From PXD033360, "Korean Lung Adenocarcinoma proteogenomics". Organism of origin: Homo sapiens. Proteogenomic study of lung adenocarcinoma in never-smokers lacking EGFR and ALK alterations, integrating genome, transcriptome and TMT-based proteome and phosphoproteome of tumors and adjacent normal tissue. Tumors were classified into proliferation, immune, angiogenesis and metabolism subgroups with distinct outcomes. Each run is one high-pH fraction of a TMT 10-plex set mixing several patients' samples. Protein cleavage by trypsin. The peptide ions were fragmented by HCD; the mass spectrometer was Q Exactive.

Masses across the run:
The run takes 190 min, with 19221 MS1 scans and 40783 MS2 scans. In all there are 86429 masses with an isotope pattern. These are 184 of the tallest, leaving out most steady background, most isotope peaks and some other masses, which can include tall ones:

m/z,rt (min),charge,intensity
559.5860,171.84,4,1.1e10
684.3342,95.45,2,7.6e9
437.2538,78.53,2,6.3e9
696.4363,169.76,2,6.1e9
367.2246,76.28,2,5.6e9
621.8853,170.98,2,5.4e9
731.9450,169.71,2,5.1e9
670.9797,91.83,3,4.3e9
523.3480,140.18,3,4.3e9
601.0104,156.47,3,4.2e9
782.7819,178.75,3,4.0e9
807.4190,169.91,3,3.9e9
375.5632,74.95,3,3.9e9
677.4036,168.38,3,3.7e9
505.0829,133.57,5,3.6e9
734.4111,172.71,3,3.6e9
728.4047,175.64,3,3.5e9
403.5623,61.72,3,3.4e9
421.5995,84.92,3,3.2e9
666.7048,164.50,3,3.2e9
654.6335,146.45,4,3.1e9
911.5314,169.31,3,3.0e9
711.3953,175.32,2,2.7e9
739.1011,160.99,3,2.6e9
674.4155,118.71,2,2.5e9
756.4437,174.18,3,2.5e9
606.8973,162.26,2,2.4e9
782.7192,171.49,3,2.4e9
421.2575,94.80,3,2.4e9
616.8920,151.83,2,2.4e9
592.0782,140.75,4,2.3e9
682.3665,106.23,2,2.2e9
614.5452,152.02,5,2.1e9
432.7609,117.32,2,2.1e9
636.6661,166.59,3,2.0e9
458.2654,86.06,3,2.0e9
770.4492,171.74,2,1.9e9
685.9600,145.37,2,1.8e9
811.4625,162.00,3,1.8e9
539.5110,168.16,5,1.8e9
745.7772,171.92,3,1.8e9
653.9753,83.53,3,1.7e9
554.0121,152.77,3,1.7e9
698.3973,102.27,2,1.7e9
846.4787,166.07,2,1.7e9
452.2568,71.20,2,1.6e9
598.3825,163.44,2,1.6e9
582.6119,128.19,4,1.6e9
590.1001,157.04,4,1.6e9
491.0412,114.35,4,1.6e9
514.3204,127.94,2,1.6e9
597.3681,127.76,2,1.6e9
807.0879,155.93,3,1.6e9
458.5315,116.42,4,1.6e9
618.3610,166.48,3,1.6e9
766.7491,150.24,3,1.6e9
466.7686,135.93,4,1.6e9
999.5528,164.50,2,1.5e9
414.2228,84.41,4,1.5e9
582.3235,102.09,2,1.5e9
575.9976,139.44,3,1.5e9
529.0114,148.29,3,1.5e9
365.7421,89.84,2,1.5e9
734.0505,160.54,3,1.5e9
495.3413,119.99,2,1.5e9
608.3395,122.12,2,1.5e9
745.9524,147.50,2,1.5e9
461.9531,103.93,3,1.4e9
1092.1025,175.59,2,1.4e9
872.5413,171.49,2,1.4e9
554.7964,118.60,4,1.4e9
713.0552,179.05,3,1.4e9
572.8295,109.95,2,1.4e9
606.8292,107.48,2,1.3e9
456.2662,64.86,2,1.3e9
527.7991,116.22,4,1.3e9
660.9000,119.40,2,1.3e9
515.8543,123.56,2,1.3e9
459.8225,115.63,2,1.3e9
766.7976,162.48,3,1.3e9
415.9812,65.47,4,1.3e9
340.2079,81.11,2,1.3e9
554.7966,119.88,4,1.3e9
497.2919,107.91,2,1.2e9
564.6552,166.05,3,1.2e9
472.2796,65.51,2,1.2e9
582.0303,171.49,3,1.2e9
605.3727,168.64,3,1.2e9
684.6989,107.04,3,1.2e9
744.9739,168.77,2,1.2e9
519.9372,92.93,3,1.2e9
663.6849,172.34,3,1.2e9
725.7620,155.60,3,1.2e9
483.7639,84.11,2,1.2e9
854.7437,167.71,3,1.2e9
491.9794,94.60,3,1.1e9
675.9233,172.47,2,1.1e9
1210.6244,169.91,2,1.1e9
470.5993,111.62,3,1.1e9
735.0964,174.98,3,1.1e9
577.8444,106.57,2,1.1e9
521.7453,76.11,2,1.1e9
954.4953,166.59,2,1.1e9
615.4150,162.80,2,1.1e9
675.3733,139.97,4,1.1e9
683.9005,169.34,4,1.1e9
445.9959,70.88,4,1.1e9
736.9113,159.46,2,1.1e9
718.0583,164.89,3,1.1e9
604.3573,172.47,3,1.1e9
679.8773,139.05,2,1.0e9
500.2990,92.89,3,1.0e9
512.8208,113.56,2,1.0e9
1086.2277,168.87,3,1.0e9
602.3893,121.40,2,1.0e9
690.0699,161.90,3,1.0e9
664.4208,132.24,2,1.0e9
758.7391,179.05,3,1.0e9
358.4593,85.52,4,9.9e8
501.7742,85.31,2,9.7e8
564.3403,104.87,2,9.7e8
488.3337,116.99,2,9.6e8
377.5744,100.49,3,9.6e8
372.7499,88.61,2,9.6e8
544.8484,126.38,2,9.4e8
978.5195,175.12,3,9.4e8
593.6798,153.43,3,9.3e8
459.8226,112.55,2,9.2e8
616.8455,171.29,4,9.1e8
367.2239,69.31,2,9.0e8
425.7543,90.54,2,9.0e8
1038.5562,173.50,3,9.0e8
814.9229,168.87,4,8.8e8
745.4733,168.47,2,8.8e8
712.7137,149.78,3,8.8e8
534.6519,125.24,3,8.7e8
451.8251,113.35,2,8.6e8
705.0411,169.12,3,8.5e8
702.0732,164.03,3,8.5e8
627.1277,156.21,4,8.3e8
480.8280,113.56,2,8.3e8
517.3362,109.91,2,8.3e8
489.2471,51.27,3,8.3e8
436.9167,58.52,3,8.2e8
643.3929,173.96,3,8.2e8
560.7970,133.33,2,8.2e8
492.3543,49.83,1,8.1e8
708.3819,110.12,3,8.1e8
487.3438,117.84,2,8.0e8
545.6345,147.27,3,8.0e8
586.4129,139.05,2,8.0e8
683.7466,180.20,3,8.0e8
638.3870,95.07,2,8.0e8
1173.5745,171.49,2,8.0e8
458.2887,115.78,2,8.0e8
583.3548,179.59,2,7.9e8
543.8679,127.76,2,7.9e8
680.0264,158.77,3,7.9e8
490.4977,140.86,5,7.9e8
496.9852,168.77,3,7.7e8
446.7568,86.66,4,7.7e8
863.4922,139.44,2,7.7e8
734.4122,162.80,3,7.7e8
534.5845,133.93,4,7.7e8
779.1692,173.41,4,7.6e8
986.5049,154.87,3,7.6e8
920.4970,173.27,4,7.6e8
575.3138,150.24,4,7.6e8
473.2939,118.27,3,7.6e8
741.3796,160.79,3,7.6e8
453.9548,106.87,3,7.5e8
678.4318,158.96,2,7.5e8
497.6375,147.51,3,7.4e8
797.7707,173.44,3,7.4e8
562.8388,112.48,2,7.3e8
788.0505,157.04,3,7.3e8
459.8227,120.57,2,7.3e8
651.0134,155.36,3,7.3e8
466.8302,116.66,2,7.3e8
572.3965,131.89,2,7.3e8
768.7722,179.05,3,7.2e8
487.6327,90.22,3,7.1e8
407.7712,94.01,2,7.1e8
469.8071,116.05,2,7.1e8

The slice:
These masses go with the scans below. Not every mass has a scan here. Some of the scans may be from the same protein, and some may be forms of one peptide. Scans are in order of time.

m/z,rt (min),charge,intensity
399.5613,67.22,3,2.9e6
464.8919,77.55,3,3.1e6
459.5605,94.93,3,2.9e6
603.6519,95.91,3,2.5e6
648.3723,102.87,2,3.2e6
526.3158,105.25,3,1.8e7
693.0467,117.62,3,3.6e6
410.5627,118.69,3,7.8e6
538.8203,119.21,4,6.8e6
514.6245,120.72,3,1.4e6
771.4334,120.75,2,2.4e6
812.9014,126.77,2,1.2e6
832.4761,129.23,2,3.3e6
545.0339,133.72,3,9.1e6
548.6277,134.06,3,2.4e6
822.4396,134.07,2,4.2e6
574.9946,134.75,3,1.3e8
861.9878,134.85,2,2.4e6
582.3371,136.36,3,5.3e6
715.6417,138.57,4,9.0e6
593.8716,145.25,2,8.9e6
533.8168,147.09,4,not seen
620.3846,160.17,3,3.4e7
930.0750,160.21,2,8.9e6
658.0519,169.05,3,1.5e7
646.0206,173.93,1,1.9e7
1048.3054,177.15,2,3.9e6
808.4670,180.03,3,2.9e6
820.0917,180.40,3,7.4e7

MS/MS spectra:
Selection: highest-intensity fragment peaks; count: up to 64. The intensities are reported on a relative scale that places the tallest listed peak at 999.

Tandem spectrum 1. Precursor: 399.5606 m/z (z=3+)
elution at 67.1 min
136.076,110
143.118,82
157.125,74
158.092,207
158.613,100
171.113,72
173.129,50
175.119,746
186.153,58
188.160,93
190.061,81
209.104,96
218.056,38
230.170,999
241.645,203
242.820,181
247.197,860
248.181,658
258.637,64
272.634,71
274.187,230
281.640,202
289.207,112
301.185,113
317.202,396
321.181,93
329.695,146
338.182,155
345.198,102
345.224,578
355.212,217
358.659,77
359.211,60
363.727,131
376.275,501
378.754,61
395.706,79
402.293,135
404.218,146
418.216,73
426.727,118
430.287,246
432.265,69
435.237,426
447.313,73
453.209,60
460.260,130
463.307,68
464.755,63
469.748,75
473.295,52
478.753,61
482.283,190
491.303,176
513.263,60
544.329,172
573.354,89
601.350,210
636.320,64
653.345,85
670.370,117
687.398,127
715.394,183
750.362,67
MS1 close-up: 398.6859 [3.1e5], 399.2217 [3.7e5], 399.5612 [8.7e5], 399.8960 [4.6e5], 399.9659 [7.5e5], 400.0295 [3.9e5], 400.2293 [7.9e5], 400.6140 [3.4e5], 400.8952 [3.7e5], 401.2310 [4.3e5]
What each peak is: 175.12 = y1; 274.19 = y2; 345.22 = y3; 482.28 = y4; 241.65 = y4++; 653.35 = y6; 317.20 = b1; 430.29 = b2; 544.33 = b3; 601.35 = b4; 715.39 = b5; 426.73 = b6++; 158.09 = y1-NH3; 636.32 = y6-NH3; 750.36 = y7-NH3; 418.22 = b6-NH3++; 289.21 = a1; 402.29 = a2; 573.35 = a4; 687.40 = a5; 230.17 = cleaved tag
ID: [+229.1629]-SLNGNHAVR
Assignment confidence: 99%
From: ATP-dependent 6-phosphofructokinase, platelet type (PFKP, Q01813)

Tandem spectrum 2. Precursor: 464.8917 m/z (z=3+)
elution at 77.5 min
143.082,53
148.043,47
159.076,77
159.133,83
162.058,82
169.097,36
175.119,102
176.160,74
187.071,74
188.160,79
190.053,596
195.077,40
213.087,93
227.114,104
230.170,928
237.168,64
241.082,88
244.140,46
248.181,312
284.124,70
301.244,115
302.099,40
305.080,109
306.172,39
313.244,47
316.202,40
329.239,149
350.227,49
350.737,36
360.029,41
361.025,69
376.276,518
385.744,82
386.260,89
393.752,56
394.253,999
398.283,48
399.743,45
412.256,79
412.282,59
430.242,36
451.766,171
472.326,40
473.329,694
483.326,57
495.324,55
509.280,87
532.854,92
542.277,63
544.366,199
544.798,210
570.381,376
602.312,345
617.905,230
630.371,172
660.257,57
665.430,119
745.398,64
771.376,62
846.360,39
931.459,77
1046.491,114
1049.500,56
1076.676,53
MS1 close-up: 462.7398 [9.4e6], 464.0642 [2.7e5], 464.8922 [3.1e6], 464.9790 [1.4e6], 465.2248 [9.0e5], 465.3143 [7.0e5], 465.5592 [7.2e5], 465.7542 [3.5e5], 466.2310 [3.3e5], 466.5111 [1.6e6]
What each peak is: 376.28 = y1; 473.33 = y2; 237.17 = y2++; 544.37 = y3; 350.74 = y4++; 394.25 = y5++; 451.77 = y6++; 509.28 = y7++; 544.80 = y8++; 602.31 = y9++; 190.05 = b1; 305.08 = b2; 385.74 = y5-NH3++; 241.08 = b2-CH4SO; 162.06 = a1; 159.08 = internal-DA-CO; 169.10 = internal-AP; 187.07 = internal-DA; 244.14 = internal-SR; 302.10 = internal-DAD; 230.17 = cleaved tag
ID: [+42.0106]-M[+15.9949]DADDSRAPK[+229.1629]
Assignment confidence: 99%
From: ATP-dependent 6-phosphofructokinase, platelet type (PFKP, Q01813)

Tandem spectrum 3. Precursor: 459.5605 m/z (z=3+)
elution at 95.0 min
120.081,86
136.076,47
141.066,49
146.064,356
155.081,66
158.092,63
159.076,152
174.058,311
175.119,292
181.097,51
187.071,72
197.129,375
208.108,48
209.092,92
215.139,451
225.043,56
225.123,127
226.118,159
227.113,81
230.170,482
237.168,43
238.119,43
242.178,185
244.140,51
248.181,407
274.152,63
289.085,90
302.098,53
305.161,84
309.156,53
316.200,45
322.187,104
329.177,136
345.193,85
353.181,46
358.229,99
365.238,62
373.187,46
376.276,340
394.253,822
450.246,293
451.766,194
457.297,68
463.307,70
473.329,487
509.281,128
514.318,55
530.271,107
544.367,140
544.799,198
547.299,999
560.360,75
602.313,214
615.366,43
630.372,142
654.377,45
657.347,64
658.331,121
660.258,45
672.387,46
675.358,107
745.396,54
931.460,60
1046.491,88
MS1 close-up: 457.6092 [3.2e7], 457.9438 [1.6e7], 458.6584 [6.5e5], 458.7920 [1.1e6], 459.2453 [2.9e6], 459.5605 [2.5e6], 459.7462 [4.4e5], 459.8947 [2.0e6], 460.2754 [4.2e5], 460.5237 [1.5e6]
Against scan 2, this peptide measures about 15.99 Da lighter. The peaks in common include scan 2's y2, y2++, y3, y5++, y6++, y7++, y8++ and y9++. Moved by the same mass: that scan's b1 to 174.06, b2 to 289.09.
What each peak is: 376.28 = y1; 473.33 = y2; 237.17 = y2++; 544.37 = y3; 394.25 = y5++; 451.77 = y6++; 509.28 = y7++; 544.80 = y8++; 602.31 = y9++; 174.06 = b1; 289.09 = b2; 146.06 = a1; 302.10 = internal-DAD; 230.17 = cleaved tag
ID: [+42.0106]-MDADDSRAPK[+229.1629]
Assignment confidence: 99%
From: ATP-dependent 6-phosphofructokinase, platelet type (PFKP, Q01813)

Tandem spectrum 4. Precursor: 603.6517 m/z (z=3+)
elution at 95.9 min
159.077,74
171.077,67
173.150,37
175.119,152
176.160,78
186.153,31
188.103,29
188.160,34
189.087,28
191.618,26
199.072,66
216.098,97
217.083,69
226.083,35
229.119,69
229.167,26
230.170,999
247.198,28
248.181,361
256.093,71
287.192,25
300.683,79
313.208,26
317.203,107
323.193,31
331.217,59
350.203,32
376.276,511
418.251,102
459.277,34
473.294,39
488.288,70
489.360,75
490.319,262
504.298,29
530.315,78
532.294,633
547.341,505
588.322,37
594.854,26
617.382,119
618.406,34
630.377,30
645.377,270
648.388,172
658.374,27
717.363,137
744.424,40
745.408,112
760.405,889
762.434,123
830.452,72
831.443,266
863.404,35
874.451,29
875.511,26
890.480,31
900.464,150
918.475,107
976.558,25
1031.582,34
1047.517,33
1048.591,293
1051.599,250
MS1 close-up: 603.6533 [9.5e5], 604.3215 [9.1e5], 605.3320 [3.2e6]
What each peak is: 376.28 = y1; 490.32 = y2; 547.34 = y3; 648.39 = y4; 762.43 = y5; 317.20 = b1; 418.25 = b2; 532.29 = b3; 645.38 = b4; 760.41 = b5; 831.44 = b6; 918.48 = b7; 1047.52 = b8; 473.29 = y2-NH3; 530.32 = y3-NH3; 630.38 = y4-H2O; 744.42 = y5-H2O; 745.41 = y5-NH3; 874.45 = y6-NH3; 900.46 = b7-H2O; 504.30 = a3; 617.38 = a4; 890.48 = a7; 159.08 = internal-AS; 188.10 = internal-TN-CO; 189.09 = internal-SE-CO; 199.07 = internal-SE-H2O; 216.10 = internal-TN; 217.08 = internal-SE; 229.12 = internal-LD; 230.17 = cleaved tag
ID: [+229.1629]-STNLDASENTGNK[+229.1629]
Assignment confidence: 99%
From: Protein ELYS (AHCTF1, Q8WYP5)

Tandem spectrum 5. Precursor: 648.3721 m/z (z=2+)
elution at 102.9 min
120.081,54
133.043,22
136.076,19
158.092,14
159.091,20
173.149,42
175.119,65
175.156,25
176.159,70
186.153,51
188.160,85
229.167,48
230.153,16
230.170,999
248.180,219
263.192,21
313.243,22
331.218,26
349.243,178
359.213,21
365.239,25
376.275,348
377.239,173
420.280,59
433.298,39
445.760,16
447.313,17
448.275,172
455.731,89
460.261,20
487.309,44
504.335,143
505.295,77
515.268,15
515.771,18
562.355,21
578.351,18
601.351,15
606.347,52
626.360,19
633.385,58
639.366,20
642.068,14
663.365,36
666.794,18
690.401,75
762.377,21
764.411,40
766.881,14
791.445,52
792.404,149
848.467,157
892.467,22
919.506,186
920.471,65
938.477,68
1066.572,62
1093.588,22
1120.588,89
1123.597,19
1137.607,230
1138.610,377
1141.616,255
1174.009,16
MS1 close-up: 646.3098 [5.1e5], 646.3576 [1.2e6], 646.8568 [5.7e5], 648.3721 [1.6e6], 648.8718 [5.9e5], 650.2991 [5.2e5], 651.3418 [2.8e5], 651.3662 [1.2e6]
What each peak is: 376.28 = y1; 504.34 = y2; 633.39 = y3; 690.40 = y4; 791.45 = y5; 848.47 = y6; 919.51 = y7; 460.26 = y7++; 377.24 = b1; 448.28 = b2; 505.30 = b3; 606.35 = b4; 663.37 = b5; 792.40 = b6; 920.47 = b7; 487.31 = y2-NH3; 349.24 = a1; 420.28 = a2; 578.35 = a4; 764.41 = a6; 892.47 = a7; 639.37 = precursor-H2O++; 120.08 = immonium F; 230.17 = cleaved tag
ID: [+229.1629]-FAGTGEQK[+229.1629]
Assignment confidence: 99%
From: Deoxyribonuclease TATDN3 (TATDN3, Q17R31)

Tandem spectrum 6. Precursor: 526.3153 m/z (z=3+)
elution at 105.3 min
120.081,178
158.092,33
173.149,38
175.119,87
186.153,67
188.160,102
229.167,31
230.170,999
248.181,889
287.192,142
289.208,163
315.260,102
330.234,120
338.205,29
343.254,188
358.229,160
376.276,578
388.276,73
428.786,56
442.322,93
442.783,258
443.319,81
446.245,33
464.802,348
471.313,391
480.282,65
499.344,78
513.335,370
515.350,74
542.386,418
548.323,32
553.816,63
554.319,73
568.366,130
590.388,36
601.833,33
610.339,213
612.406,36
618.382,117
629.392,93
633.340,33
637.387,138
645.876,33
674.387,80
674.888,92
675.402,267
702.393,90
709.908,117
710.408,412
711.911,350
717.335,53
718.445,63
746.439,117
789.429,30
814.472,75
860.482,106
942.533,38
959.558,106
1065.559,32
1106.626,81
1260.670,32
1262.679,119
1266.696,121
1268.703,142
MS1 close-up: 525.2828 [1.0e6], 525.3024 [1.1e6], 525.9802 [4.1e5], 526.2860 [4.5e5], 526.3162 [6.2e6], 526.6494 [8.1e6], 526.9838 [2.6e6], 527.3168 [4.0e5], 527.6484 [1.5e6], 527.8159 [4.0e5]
What each peak is: 376.28 = y1; 959.56 = y7; 480.28 = y7++; 1106.63 = y8; 553.82 = y8++; 645.88 = y10++; 287.19 = b1; 358.23 = b2; 471.31 = b3; 618.38 = b4; 675.40 = b5; 746.44 = b6; 860.48 = b7; 515.35 = y2-NH3; 629.39 = y3-NH3; 814.47 = y5-NH3; 942.53 = y7-NH3; 330.23 = a2; 443.32 = a3; 590.39 = a4; 718.45 = a6; 120.08 = immonium F; 230.17 = cleaved tag; 554.32 = y8++ 13C
ID: [+229.1629]-GALFGANANRK[+229.1629]
Assignment confidence: 99%
From: V-type proton ATPase subunit E 1 (ATP6V1E1, P36543)

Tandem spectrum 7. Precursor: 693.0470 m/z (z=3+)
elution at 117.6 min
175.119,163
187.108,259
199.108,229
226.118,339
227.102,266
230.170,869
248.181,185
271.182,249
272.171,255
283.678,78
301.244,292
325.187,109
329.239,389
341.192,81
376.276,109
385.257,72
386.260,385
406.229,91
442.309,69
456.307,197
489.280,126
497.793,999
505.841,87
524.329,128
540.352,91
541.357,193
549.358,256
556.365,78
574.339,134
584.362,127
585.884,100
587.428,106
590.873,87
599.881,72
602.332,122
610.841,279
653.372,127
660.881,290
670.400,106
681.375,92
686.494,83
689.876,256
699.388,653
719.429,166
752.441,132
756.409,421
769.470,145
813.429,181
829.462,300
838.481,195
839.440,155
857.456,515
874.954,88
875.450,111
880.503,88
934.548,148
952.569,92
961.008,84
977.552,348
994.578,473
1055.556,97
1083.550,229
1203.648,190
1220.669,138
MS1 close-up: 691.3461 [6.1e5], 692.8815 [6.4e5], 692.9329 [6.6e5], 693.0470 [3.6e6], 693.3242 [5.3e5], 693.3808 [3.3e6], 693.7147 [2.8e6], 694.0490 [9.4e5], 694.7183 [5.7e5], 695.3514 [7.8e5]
What each peak is: 175.12 = y1; 272.17 = y2; 541.36 = y4; 271.18 = y4++; 670.40 = y5; 769.47 = y6; 994.58 = y8; 497.79 = y8++; 1220.67 = y10; 610.84 = y10++; 689.88 = y12++; 874.95 = y16++; 329.24 = b1; 386.26 = b2; 584.36 = b4; 699.39 = b5; 756.41 = b6; 857.46 = b7; 1083.55 = b9; 524.33 = y4-NH3; 653.37 = y5-NH3; 752.44 = y6-NH3; 880.50 = y7-NH3; 977.55 = y8-NH3; 489.28 = y8-NH3++; 1203.65 = y10-NH3; 602.33 = y10-NH3++; 681.38 = b5-H2O; 839.44 = b7-H2O; 301.24 = a1; 556.37 = a4; 829.46 = a7; 1055.56 = a9; 199.11 = internal-PT; 226.12 = internal-PQ; 227.10 = internal-PE; 325.19 = internal-PQV; 230.17 = cleaved tag; 875.45 = y16++ 13C
ID: [+229.1629]-VGPTDGTPEPQVELRPR
Assignment confidence: 99%
From: Piezo-type mechanosensitive ion channel component 1 (PIEZO1, Q92508)

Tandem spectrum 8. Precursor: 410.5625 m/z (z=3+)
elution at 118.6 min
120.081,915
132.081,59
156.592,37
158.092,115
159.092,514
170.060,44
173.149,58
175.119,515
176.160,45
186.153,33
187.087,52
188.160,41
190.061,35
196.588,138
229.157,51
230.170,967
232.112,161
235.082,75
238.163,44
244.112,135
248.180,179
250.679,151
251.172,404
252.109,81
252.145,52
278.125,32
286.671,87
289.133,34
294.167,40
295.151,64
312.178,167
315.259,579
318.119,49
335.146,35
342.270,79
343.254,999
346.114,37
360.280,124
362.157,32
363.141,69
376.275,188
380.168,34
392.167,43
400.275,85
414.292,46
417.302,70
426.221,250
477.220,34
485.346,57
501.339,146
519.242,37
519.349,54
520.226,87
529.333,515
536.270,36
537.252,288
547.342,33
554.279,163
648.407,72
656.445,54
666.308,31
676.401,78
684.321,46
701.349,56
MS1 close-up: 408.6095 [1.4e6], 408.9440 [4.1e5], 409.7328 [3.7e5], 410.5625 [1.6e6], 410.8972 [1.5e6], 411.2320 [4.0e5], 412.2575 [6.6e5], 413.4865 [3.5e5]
What each peak is: 175.12 = y1; 312.18 = y2; 156.59 = y2++; 426.22 = y3; 554.28 = y4; 701.35 = y5; 343.25 = b1; 529.33 = b2; 676.40 = b3; 158.09 = y1-NH3; 294.17 = y2-H2O; 295.15 = y2-NH3; 536.27 = y4-H2O; 537.25 = y4-NH3; 684.32 = y5-NH3; 315.26 = a1; 501.34 = a2; 648.41 = a3; 252.11 = internal-NH; 380.17 = internal-QNH; 120.08 = immonium F; 159.09 = immonium W; 230.17 = cleaved tag
ID: [+229.1629]-IWFQNHR
Assignment confidence: 99%
From: Homeobox protein Nkx-2.4 (NKX2-4, Q9H2Z4) (or a close relative)

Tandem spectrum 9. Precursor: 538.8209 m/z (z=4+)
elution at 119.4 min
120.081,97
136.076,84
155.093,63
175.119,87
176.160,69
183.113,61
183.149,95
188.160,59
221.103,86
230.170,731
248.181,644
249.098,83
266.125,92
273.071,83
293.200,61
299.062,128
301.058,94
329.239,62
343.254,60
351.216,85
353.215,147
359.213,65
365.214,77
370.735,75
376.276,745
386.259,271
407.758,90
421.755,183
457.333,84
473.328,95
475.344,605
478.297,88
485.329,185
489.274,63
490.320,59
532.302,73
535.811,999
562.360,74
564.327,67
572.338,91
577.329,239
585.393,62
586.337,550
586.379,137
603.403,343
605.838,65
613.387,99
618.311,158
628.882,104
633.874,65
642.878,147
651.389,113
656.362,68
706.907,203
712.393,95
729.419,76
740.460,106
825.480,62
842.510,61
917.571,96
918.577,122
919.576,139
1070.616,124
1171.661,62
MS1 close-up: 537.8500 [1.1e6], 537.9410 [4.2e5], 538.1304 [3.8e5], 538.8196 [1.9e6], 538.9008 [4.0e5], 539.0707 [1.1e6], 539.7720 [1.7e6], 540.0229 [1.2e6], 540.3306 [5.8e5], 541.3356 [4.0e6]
What each peak is: 376.28 = y1; 475.34 = y2; 603.40 = y3; 740.46 = y4; 370.74 = y4++; 729.42 = b4; 365.21 = b4++; 842.51 = b5; 421.76 = b5++; 478.30 = b6++; 1070.62 = b7; 535.81 = b7++; 1171.66 = b8; 586.34 = b8++; 642.88 = b9++; 706.91 = b10++; 457.33 = y2-H2O; 585.39 = y3-H2O; 586.38 = y3-NH3; 712.39 = b4-NH3; 825.48 = b5-NH3; 577.33 = b8-H2O++; 633.87 = b9-H2O++; 266.13 = internal-QH; 230.17 = cleaved tag
ID: [+229.1629]-RQSQLIDTLQHQVK[+229.1629]
Assignment confidence: 99%
From: Uveal autoantigen with coiled-coil domains and ankyrin repeats (UACA, Q9BZF9)

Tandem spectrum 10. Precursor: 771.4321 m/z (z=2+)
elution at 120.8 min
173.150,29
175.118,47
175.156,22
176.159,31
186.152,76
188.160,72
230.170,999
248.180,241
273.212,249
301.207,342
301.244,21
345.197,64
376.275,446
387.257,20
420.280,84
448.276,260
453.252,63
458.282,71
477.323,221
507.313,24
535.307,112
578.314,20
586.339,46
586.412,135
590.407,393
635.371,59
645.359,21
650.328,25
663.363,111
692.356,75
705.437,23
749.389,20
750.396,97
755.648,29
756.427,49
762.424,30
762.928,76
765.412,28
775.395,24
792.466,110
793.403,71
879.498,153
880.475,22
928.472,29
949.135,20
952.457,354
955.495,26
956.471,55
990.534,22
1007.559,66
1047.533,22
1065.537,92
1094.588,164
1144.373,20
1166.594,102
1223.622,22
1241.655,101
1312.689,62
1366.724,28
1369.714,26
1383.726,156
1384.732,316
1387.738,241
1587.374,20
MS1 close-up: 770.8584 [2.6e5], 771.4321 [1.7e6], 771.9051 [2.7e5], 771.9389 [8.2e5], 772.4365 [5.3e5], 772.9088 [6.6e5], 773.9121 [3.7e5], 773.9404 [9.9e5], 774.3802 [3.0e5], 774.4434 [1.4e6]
What each peak is: 376.28 = y1; 477.32 = y2; 590.41 = y3; 705.44 = y4; 792.47 = y5; 879.50 = y6; 1007.56 = y7; 1094.59 = y8; 1241.66 = y9; 301.21 = b1; 448.28 = b2; 535.31 = b3; 663.36 = b4; 750.40 = b5; 952.46 = b7; 1065.54 = b8; 1166.59 = b9; 990.53 = y7-NH3; 645.36 = b4-H2O; 1047.53 = b8-H2O; 273.21 = a1; 420.28 = a2; 507.31 = a3; 635.37 = a4; 762.42 = precursor-H2O++; 230.17 = cleaved tag
ID: [+229.1629]-AFSQSSDLTK[+229.1629]
Assignment confidence: 99%
From: Zinc finger protein with KRAB and SCAN domains 1 (ZKSCAN1, P17029)

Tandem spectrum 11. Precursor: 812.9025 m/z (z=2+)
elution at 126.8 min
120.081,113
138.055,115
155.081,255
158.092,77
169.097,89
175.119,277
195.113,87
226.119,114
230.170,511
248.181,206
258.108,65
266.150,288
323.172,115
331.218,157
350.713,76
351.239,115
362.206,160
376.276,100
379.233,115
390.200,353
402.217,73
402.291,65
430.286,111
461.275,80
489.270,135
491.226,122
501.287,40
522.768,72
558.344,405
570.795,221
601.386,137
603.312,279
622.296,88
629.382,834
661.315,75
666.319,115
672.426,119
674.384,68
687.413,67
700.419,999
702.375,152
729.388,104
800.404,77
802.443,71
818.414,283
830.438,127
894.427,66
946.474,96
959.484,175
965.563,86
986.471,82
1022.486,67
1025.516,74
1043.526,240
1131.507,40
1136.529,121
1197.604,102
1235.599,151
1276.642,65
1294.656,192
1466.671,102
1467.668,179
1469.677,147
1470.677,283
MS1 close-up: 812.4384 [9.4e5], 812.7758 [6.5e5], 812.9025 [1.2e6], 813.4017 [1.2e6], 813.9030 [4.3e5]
What each peak is: 175.12 = y1; 666.32 = y5; 1022.49 = y8; 1136.53 = y9; 390.20 = b1; 489.27 = b2; 603.31 = b3; 702.38 = b4; 830.44 = b5; 959.48 = b6; 1235.60 = b8; 158.09 = y1-NH3; 362.21 = a1; 461.28 = a2; 674.38 = a4; 802.44 = a5; 120.08 = immonium F; 230.17 = cleaved tag
ID: [+229.1629]-C[+57.0215]VNVQEFEQSR
Assignment confidence: 99%
From: Stonin-1 (STON1, Q9Y6Q2)

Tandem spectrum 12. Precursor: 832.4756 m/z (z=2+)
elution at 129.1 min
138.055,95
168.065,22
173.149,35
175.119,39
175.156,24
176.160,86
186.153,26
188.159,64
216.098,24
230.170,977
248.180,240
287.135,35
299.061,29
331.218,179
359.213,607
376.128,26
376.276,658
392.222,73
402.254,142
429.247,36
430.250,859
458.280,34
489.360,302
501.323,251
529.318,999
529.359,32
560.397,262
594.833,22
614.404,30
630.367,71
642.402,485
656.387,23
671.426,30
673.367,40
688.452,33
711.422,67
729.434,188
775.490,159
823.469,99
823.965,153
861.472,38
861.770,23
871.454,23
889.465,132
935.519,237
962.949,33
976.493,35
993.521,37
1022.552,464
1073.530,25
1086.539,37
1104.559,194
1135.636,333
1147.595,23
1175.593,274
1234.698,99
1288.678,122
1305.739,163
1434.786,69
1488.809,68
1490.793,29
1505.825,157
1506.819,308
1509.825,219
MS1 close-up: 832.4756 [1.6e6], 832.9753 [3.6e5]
What each peak is: 376.28 = y1; 489.36 = y2; 560.40 = y3; 688.45 = y4; 775.49 = y5; 935.52 = y6; 1022.55 = y7; 1135.64 = y8; 1234.70 = y9; 1305.74 = y10; 359.21 = b1; 430.25 = b2; 529.32 = b3; 642.40 = b4; 729.43 = b5; 889.47 = b6; 976.49 = b7; 1104.56 = b8; 1175.59 = b9; 1288.68 = b10; 671.43 = y4-NH3; 711.42 = b5-H2O; 871.45 = b6-H2O; 1086.54 = b8-H2O; 331.22 = a1; 402.25 = a2; 501.32 = a3; 614.40 = a4; 861.47 = a6; 1147.60 = a9; 823.47 = precursor-H2O++; 823.97 = precursor-NH3++; 216.10 = internal-SQ; 287.14 = internal-SQA; 376.13 = internal-C[+57.0215]SQ; 230.17 = cleaved tag
ID: [+229.1629]-EAVLSC[+57.0215]SQALK[+229.1629]
Assignment confidence: 99%
From: Superkiller complex protein 3 (SKIC3, Q6PGP7)

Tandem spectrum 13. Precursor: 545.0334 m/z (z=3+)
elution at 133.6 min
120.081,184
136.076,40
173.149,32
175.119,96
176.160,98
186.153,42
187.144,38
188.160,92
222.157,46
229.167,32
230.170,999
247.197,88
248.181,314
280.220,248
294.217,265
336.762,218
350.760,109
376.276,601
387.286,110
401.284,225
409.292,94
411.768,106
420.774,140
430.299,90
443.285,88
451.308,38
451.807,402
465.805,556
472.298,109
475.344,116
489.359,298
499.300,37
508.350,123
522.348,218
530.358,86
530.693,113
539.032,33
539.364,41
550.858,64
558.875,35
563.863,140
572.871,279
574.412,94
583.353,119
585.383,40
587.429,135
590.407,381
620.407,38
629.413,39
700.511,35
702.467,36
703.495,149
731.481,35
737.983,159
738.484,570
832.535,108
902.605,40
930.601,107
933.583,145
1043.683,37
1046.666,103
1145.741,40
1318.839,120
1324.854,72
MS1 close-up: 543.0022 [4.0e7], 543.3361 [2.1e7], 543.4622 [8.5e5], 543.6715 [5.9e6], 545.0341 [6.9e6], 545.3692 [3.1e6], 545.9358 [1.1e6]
What each peak is: 376.28 = y1; 489.36 = y2; 590.41 = y3; 703.50 = y4; 832.54 = y5; 933.58 = y6; 1046.67 = y7; 587.43 = b1; 294.22 = b1++; 700.51 = b2; 350.76 = b2++; 401.28 = b3++; 930.60 = b4; 465.81 = b4++; 1043.68 = b5; 522.35 = b5++; 572.87 = b6++; 629.41 = b7++; 563.86 = b6-H2O++; 620.41 = b7-H2O++; 902.61 = a4; 539.03 = precursor-H2O+++; 230.17 = cleaved tag; 539.36 = precursor-H2O+++ 13C
ID: [+229.1629]-K[+229.1629]ITELTLK[+229.1629]
Assignment confidence: 99%
From: Uveal autoantigen with coiled-coil domains and ankyrin repeats (UACA, Q9BZF9)

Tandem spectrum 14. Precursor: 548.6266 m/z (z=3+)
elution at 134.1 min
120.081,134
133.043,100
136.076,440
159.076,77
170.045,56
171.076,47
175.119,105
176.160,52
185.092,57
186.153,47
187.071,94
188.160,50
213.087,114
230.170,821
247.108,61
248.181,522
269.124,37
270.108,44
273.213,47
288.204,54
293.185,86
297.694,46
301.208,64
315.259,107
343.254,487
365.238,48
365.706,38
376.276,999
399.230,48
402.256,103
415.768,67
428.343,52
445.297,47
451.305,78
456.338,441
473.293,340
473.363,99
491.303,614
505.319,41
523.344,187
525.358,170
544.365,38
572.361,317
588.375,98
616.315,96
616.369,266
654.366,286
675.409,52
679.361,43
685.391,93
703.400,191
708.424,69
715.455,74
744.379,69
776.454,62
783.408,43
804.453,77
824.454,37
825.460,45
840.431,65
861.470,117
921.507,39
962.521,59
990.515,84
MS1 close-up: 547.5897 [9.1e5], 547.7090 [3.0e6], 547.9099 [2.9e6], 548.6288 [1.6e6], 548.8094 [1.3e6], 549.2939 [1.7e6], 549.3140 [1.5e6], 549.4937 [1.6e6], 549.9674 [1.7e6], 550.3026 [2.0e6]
What each peak is: 376.28 = y1; 491.30 = y2; 654.37 = y3; 783.41 = y4; 840.43 = y5; 343.25 = b1; 456.34 = b2; 616.37 = b3; 703.40 = b4; 804.45 = b5; 861.47 = b6; 990.52 = b7; 473.29 = y2-H2O; 685.39 = b4-H2O; 315.26 = a1; 428.34 = a2; 588.38 = a3; 675.41 = a4; 776.45 = a5; 962.52 = a7; 159.08 = internal-TG; 187.07 = internal-GE; 133.04 = immonium C(cam); 136.08 = immonium Y; 230.17 = cleaved tag
ID: [+229.1629]-LLC[+57.0215]STGEYDK[+229.1629]
Assignment confidence: 99%
From: Superkiller complex protein 3 (SKIC3, Q6PGP7)

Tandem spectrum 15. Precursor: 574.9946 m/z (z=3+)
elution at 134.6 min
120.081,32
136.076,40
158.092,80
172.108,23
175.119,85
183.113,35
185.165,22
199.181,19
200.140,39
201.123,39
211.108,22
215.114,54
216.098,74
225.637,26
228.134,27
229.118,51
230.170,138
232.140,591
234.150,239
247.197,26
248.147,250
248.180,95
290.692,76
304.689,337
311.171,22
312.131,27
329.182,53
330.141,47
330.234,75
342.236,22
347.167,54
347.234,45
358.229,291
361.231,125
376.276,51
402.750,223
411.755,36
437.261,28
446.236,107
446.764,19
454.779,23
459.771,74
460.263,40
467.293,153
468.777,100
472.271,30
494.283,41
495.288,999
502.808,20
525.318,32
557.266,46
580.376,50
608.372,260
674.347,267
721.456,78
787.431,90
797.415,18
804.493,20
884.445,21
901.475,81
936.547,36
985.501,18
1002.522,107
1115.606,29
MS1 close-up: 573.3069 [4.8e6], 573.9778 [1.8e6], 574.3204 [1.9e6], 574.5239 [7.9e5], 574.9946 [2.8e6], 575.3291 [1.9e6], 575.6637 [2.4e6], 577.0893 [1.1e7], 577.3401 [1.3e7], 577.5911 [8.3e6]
What each peak is: 175.12 = y1; 232.14 = y2; 347.17 = y3; 446.24 = y4; 674.35 = y6; 787.43 = y7; 901.48 = y8; 1002.52 = y9; 1115.61 = y10; 358.23 = b1; 495.29 = b2; 248.15 = b2++; 608.37 = b3; 304.69 = b3++; 721.46 = b4; 361.23 = b4++; 411.76 = b5++; 936.55 = b6; 468.78 = b6++; 525.32 = b7++; 158.09 = y1-NH3; 215.11 = y2-NH3; 330.14 = y3-NH3; 557.27 = y5-H2O; 884.45 = y8-NH3; 985.50 = y9-NH3; 804.49 = b5-H2O; 402.75 = b5-H2O++; 459.77 = b6-H2O++; 460.26 = b6-NH3++; 330.23 = a1; 467.29 = a2; 580.38 = a3; 200.14 = internal-NL-CO; 201.12 = internal-VE-CO; 211.11 = internal-VE-H2O; 216.10 = internal-TN; 228.13 = internal-NL; 229.12 = internal-VE; 311.17 = internal-LTN-H2O; 329.18 = internal-LTN; 230.17 = cleaved tag
ID: [+229.1629]-QHLLTNLVEVDGR
Assignment confidence: 99%
From: sn-1-specific diacylglycerol lipase ABHD11 (ABHD11, Q8NFV4)

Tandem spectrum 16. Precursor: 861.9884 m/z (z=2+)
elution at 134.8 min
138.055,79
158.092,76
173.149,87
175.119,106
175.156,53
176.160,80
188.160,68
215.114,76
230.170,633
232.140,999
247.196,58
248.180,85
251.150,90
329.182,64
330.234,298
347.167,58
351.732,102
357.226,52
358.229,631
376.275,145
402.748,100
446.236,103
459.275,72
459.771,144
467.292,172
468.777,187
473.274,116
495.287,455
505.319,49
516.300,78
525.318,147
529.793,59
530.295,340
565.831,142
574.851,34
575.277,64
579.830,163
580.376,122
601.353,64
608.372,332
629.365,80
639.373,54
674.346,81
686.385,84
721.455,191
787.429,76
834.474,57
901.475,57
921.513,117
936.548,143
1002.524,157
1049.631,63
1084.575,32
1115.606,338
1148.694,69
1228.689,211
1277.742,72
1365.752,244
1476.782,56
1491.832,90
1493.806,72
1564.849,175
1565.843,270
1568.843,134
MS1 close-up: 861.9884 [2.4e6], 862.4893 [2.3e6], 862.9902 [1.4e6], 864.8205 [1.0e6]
Same neutral mass as scan 15, at another charge and at about the same time. Recurring here: scan 15's y2, y3, y4, y6, y7, y8, y9 and y10.
What each peak is: 175.12 = y1; 232.14 = y2; 347.17 = y3; 446.24 = y4; 575.28 = y5; 674.35 = y6; 787.43 = y7; 901.48 = y8; 1002.52 = y9; 1115.61 = y10; 1228.69 = y11; 1365.75 = y12; 358.23 = b1; 495.29 = b2; 608.37 = b3; 721.46 = b4; 936.55 = b6; 468.78 = b6++; 1049.63 = b7; 525.32 = b7++; 1148.69 = b8; 574.85 = b8++; 1277.74 = b9; 639.37 = b9++; 1491.83 = b11; 158.09 = y1-NH3; 215.11 = y2-NH3; 459.77 = b6-H2O++; 330.23 = a1; 467.29 = a2; 580.38 = a3; 251.15 = internal-HL; 329.18 = internal-LTN; 230.17 = cleaved tag
ID: [+229.1629]-QHLLTNLVEVDGR
Assignment confidence: 99%
From: sn-1-specific diacylglycerol lipase ABHD11 (ABHD11, Q8NFV4)

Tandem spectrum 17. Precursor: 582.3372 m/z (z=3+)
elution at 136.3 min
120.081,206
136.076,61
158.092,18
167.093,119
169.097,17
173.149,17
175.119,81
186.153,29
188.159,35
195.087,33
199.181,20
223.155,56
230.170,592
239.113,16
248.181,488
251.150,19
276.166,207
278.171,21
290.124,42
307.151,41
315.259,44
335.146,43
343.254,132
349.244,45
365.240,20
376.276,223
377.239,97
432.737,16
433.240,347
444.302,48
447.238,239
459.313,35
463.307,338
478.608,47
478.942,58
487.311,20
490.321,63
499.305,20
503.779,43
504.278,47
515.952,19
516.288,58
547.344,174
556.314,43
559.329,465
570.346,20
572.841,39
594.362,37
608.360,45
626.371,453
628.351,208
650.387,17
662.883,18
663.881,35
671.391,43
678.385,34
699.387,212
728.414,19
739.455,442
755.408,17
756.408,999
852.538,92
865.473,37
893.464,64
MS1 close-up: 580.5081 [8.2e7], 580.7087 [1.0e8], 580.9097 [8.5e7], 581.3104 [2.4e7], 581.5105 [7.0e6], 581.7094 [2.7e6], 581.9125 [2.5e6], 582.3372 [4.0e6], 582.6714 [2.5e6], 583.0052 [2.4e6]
What each peak is: 376.28 = y1; 463.31 = y2; 626.37 = y3; 739.46 = y4; 852.54 = y5; 343.25 = b1; 444.30 = b2; 559.33 = b3; 628.35 = b4; 699.39 = b5; 756.41 = b6; 893.46 = b7; 447.24 = b7++; 503.78 = b8++; 223.16 = y2-H2O++; 608.36 = y3-H2O; 315.26 = a1; 671.39 = a5; 728.41 = a6; 865.47 = a7; 167.09 = internal-GH-CO; 195.09 = internal-GH; 251.15 = internal-HI; 335.15 = internal-S[-18.0106]AGH; 136.08 = immonium Y; 230.17 = cleaved tag; 504.28 = b8++ 13C
ID: [+229.1629]-ITDS[-18.0106]AGHILYSK[+229.1629]
Assignment confidence: 85%
From: Transmembrane emp24 domain-containing protein 10 (TMED10, P49755)

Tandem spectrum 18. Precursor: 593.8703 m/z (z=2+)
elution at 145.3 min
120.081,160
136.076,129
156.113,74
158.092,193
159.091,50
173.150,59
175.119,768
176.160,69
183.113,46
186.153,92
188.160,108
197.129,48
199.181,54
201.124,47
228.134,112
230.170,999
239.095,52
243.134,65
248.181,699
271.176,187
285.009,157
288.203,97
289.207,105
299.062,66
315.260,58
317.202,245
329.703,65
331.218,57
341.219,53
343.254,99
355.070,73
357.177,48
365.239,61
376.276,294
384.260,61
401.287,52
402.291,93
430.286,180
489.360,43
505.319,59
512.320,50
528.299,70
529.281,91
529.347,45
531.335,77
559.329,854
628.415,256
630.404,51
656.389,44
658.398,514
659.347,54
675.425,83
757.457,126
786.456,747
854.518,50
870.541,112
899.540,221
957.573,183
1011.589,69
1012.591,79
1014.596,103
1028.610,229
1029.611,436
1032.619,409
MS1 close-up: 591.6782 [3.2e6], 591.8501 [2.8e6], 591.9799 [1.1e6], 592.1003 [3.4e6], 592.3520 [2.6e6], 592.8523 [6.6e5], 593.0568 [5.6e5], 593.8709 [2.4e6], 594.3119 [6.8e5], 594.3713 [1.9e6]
What each peak is: 175.12 = y1; 288.20 = y2; 401.29 = y3; 529.35 = y4; 628.42 = y5; 757.46 = y6; 870.54 = y7; 317.20 = b1; 430.29 = b2; 559.33 = b3; 658.40 = b4; 786.46 = b5; 899.54 = b6; 158.09 = y1-NH3; 271.18 = y2-NH3; 384.26 = y3-NH3; 512.32 = y4-NH3; 289.21 = a1; 402.29 = a2; 531.34 = a3; 630.40 = a4; 228.13 = internal-VQ; 243.13 = internal-IE; 341.22 = internal-VQL; 357.18 = internal-EVQ; 230.17 = cleaved tag
ID: [+229.1629]-SIEVQLLR
Assignment confidence: 99%
From: Serine/threonine-protein kinase SMG1 (SMG1, Q96Q15)

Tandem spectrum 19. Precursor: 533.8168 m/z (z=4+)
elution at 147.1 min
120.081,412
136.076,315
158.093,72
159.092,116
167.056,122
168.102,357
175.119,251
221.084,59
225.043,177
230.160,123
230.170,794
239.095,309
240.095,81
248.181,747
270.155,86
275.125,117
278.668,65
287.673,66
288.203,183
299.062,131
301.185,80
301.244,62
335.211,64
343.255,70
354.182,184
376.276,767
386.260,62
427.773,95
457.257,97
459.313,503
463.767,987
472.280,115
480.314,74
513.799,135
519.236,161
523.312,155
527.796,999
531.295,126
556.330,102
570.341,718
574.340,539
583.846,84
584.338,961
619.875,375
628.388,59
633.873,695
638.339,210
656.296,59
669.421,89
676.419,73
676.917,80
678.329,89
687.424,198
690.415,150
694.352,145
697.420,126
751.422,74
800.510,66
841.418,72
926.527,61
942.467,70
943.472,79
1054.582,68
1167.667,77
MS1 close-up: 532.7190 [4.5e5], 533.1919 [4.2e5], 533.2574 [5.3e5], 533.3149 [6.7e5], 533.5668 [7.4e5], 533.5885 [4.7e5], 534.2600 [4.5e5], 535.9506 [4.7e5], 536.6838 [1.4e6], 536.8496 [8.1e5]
What each peak is: 376.28 = y1; 523.31 = y2; 638.34 = y3; 751.42 = y4; 301.19 = b4++; 926.53 = b7; 463.77 = b7++; 1054.58 = b8; 527.80 = b8++; 1167.67 = b9; 584.34 = b9++; 633.87 = b10++; 690.42 = b11++; 459.31 = y2-CH4SO; 574.34 = y3-CH4SO; 687.42 = y4-CH4SO; 800.51 = y5-CH4SO; 697.42 = b5-NH3; 230.17 = cleaved tag
ID: [+229.1629]-GTGRIPDQLVILDM[+15.9949]K[+229.1629] via the M+2 peak
Assignment confidence: 99%
From: Transmembrane emp24 domain-containing protein 10 (TMED10, P49755)

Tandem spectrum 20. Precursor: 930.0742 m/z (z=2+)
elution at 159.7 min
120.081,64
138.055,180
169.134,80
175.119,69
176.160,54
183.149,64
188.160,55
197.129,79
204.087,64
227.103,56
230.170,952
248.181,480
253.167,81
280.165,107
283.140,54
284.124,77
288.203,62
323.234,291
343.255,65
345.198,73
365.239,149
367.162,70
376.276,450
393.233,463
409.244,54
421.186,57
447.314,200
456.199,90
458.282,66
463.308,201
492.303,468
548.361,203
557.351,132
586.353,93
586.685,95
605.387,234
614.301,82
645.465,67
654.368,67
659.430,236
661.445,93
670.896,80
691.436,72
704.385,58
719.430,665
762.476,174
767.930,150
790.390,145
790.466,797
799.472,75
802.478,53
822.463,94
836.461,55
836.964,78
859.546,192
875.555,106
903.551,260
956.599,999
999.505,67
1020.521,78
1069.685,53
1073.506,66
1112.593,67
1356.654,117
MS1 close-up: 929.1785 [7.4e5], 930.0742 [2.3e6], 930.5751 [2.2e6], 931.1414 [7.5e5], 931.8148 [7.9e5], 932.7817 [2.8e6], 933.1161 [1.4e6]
What each peak is: 376.28 = y1; 447.31 = y2; 548.36 = y3; 661.45 = y4; 859.55 = y6; 956.60 = y7; 1069.69 = y8; 393.23 = b1; 492.30 = b2; 605.39 = b3; 719.43 = b4; 790.47 = b5; 903.55 = b6; 365.24 = a1; 691.44 = a4; 762.48 = a5; 875.56 = a6; 409.24 = internal-IPPT; 230.17 = cleaved tag
ID: [+229.1629]-YVINAIPPTLTAK[+229.1629]
Assignment confidence: 99%
From: Amine oxidase [flavin-containing] A (MAOA, P21397)

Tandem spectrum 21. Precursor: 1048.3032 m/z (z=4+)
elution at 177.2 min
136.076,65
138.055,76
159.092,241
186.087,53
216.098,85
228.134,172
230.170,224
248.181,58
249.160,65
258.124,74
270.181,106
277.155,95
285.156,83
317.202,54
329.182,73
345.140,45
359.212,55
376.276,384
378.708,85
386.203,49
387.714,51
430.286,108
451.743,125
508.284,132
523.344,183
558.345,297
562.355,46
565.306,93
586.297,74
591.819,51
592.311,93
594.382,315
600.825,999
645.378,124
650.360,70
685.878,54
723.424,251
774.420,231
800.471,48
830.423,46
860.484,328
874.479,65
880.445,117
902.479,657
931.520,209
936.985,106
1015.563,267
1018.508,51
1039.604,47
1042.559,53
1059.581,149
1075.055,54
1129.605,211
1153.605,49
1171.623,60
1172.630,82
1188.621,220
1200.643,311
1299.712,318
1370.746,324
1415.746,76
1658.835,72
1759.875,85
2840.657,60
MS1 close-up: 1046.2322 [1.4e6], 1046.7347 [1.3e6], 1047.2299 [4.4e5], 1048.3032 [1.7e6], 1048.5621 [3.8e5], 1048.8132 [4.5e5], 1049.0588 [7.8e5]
What each peak is: 376.28 = y1; 523.34 = y2; 594.38 = y3; 723.42 = y4; 860.48 = y5; 931.52 = y6; 1059.58 = y7; 1188.62 = y8; 1415.75 = y10; 1658.84 = y12; 1759.88 = y13; 880.45 = y13++; 936.99 = y14++; 1075.06 = y16++; 317.20 = b1; 430.29 = b2; 558.35 = b3; 645.38 = b4; 774.42 = b5; 902.48 = b6; 1015.56 = b7; 1129.61 = b8; 1200.64 = b9; 1299.71 = b10; 1370.75 = b11; 1042.56 = y7-NH3; 586.30 = y8-NH3++; 874.48 = a6; 186.09 = internal-NA; 216.10 = internal-QS; 228.13 = internal-IN; 249.16 = internal-LY-CO; 258.12 = internal-AW; 270.18 = internal-LGV; 277.16 = internal-LY; 285.16 = internal-NAV; 329.18 = internal-IQS; 345.14 = internal-QSE; 386.20 = internal-TNLG; 136.08 = immonium Y; 159.09 = immonium W; 230.17 = cleaved tag
ID: [+229.1629]-SIQSEQINAVAWTNLGVLYLTNENIEQAHEAFK[+229.1629] via the M+1 peak
Assignment confidence: 80%
Other possibilities: [+229.1629]-SIQSEQINAVAWTN[+0.9840]LGVLYLTNENIEQAHEAFK[+229.1629] (15%)
From: Superkiller complex protein 3 (SKIC3, Q6PGP7)

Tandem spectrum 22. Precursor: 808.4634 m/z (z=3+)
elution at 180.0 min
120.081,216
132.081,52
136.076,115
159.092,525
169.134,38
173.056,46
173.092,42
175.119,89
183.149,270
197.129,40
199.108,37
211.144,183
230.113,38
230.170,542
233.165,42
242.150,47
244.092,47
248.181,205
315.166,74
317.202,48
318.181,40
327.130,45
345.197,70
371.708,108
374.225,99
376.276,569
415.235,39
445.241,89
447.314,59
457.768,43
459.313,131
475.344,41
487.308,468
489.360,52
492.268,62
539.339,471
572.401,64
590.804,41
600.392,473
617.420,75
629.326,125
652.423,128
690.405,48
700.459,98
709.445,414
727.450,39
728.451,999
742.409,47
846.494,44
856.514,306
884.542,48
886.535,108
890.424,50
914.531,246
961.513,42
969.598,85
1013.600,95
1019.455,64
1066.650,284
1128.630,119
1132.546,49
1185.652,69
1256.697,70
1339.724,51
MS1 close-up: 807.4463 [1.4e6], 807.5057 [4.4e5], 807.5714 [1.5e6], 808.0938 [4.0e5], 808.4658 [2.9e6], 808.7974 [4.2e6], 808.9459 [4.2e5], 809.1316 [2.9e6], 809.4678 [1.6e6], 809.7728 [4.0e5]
What each peak is: 376.28 = y1; 539.34 = y2; 652.42 = y3; 709.45 = y4; 856.51 = y5; 969.60 = y6; 1066.65 = y7; 317.20 = b1; 374.23 = b2; 487.31 = b3; 600.39 = b4; 728.45 = b5; 914.53 = b6; 1013.60 = b7; 1128.63 = b8; 1185.65 = b9; 1339.72 = b11-H2O; 459.31 = a3; 572.40 = a4; 700.46 = a5; 886.54 = a6; 173.06 = internal-DG; 173.09 = internal-AT; 183.15 = internal-PL-CO; 199.11 = internal-TP; 211.14 = internal-PL; 230.11 = internal-GAT; 242.15 = internal-IQ; 244.09 = internal-DGA; 318.18 = internal-LFG; 415.24 = internal-PLFG; 120.08 = immonium F; 136.08 = immonium Y; 159.09 = immonium W; 230.17 = cleaved tag
ID: [+229.1629]-SGLIQWVDGATPLFGLYK[+229.1629]
Assignment confidence: 99%
From: Serine/threonine-protein kinase SMG1 (SMG1, Q96Q15)

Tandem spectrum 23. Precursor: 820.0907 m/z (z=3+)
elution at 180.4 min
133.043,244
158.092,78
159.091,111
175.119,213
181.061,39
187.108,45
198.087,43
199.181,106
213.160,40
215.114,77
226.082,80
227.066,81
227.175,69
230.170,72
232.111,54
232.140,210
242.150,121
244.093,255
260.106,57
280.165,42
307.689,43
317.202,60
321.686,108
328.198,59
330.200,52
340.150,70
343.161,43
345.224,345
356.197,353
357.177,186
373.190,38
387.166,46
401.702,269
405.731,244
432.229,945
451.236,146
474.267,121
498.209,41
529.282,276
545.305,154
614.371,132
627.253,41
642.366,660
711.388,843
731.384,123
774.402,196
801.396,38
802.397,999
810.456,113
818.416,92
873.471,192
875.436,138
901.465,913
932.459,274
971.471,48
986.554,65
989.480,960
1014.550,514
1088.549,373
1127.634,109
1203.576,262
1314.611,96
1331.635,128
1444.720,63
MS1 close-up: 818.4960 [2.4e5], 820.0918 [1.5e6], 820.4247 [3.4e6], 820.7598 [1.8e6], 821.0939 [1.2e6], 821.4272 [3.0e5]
What each peak is: 175.12 = y1; 232.14 = y2; 345.22 = y3; 474.27 = y4; 545.31 = y5; 731.38 = y6; 818.42 = y7; 875.44 = y8; 932.46 = y9; 989.48 = y10; 1088.55 = y11; 1203.58 = y12; 1331.64 = y13; 1444.72 = y14; 317.20 = b1; 432.23 = b2; 529.28 = b3; 642.37 = b4; 802.40 = b5; 901.47 = b6; 1014.55 = b7; 1127.63 = b8; 158.09 = y1-NH3; 215.11 = y2-NH3; 328.20 = y3-NH3; 801.40 = y7-NH3; 971.47 = y10-H2O; 1314.61 = y13-NH3; 614.37 = a4; 774.40 = a5; 873.47 = a6; 986.55 = a7; 199.18 = internal-LL-CO; 213.16 = internal-VL; 227.18 = internal-LL; 232.11 = internal-C[+57.0215]V-CO; 242.15 = internal-LQ; 244.09 = internal-QD; 260.11 = internal-C[+57.0215]V; 343.16 = internal-QDV; 357.18 = internal-LQD; 373.19 = internal-LC[+57.0215]V; 387.17 = internal-WAE; 133.04 = immonium C(cam); 159.09 = immonium W; 230.17 = cleaved tag
ID: [+229.1629]-SDPLC[+57.0215]VLLQDVGGGSWAELGR
Assignment confidence: 99%
From: Copine-1 (CPNE1, Q99829)

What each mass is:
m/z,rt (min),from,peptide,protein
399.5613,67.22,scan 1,[+229.1629]-SLNGNHAVR,PFKP
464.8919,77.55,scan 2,[+42.0106]-M[+15.9949]DADDSRAPK[+229.1629],PFKP
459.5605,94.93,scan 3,[+42.0106]-MDADDSRAPK[+229.1629],PFKP
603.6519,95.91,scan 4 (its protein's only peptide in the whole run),[+229.1629]-STNLDASENTGNK[+229.1629],AHCTF1 (rests on one peptide)
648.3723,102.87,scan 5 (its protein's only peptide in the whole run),[+229.1629]-FAGTGEQK[+229.1629],TATDN3 (rests on one peptide)
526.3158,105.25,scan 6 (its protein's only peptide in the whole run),[+229.1629]-GALFGANANRK[+229.1629],ATP6V1E1 (rests on one peptide)
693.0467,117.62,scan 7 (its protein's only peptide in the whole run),[+229.1629]-VGPTDGTPEPQVELRPR,PIEZO1 (rests on one peptide)
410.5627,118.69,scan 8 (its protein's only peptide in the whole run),[+229.1629]-IWFQNHR,NKX2-4 (or a close relative) (rests on one peptide)
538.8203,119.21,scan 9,[+229.1629]-RQSQLIDTLQHQVK[+229.1629],UACA
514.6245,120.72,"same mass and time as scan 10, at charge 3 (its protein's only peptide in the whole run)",[+229.1629]-AFSQSSDLTK[+229.1629],ZKSCAN1 (rests on one peptide)
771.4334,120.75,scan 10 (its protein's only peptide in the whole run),[+229.1629]-AFSQSSDLTK[+229.1629],ZKSCAN1 (rests on one peptide)
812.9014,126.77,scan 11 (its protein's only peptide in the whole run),[+229.1629]-C[+57.0215]VNVQEFEQSR,STON1 (rests on one peptide)
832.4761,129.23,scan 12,[+229.1629]-EAVLSC[+57.0215]SQALK[+229.1629],SKIC3
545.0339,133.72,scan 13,[+229.1629]-K[+229.1629]ITELTLK[+229.1629],UACA
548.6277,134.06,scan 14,[+229.1629]-LLC[+57.0215]STGEYDK[+229.1629],SKIC3
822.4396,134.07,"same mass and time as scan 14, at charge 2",[+229.1629]-LLC[+57.0215]STGEYDK[+229.1629],SKIC3
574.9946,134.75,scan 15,[+229.1629]-QHLLTNLVEVDGR,ABHD11
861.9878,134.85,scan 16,[+229.1629]-QHLLTNLVEVDGR,ABHD11
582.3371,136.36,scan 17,[+229.1629]-ITDS[-18.0106]AGHILYSK[+229.1629],TMED10
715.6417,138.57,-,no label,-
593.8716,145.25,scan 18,[+229.1629]-SIEVQLLR,SMG1
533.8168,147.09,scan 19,[+229.1629]-GTGRIPDQLVILDM[+15.9949]K[+229.1629] via the M+2 peak,TMED10
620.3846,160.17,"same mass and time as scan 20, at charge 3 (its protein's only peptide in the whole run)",[+229.1629]-YVINAIPPTLTAK[+229.1629],MAOA (rests on one peptide)
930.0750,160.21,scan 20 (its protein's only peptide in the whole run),[+229.1629]-YVINAIPPTLTAK[+229.1629],MAOA (rests on one peptide)
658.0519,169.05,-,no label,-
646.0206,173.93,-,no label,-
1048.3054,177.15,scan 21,[+229.1629]-SIQSEQINAVAWTNLGVLYLTNENIEQAHEAFK[+229.1629] via the M+1 peak (uncertain),SKIC3
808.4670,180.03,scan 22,[+229.1629]-SGLIQWVDGATPLFGLYK[+229.1629],SMG1
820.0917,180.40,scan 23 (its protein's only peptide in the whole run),[+229.1629]-SDPLC[+57.0215]VLLQDVGGGSWAELGR,CPNE1 (rests on one peptide)

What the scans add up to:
- Scans 1, 2 and 3: 2 peptides of ATP-dependent 6-phosphofructokinase, platelet type (PFKP, Q01813). These scans cover residues 1-10 and 346-354 of its 784 residues.
- Scans 9 and 13: 2 peptides of Uveal autoantigen with coiled-coil domains and ankyrin repeats (UACA, Q9BZF9). These scans cover residues 704-711 and 1351-1364 of its 1416 residues.
- Scans 12, 14 and 21: 3 peptides of Superkiller complex protein 3 (SKIC3, Q6PGP7). These scans cover residues 324-334, 853-885 and 1029-1038 of its 1564 residues.
- Scans 17 and 19: 2 peptides of Transmembrane emp24 domain-containing protein 10 (TMED10, P49755). These scans cover residues 76-87 and 113-127 of its 219 residues.
- Scans 18 and 22: 2 peptides of Serine/threonine-protein kinase SMG1 (SMG1, Q96Q15). These scans cover residues 1288-1295 and 2202-2219 of its 3661 residues.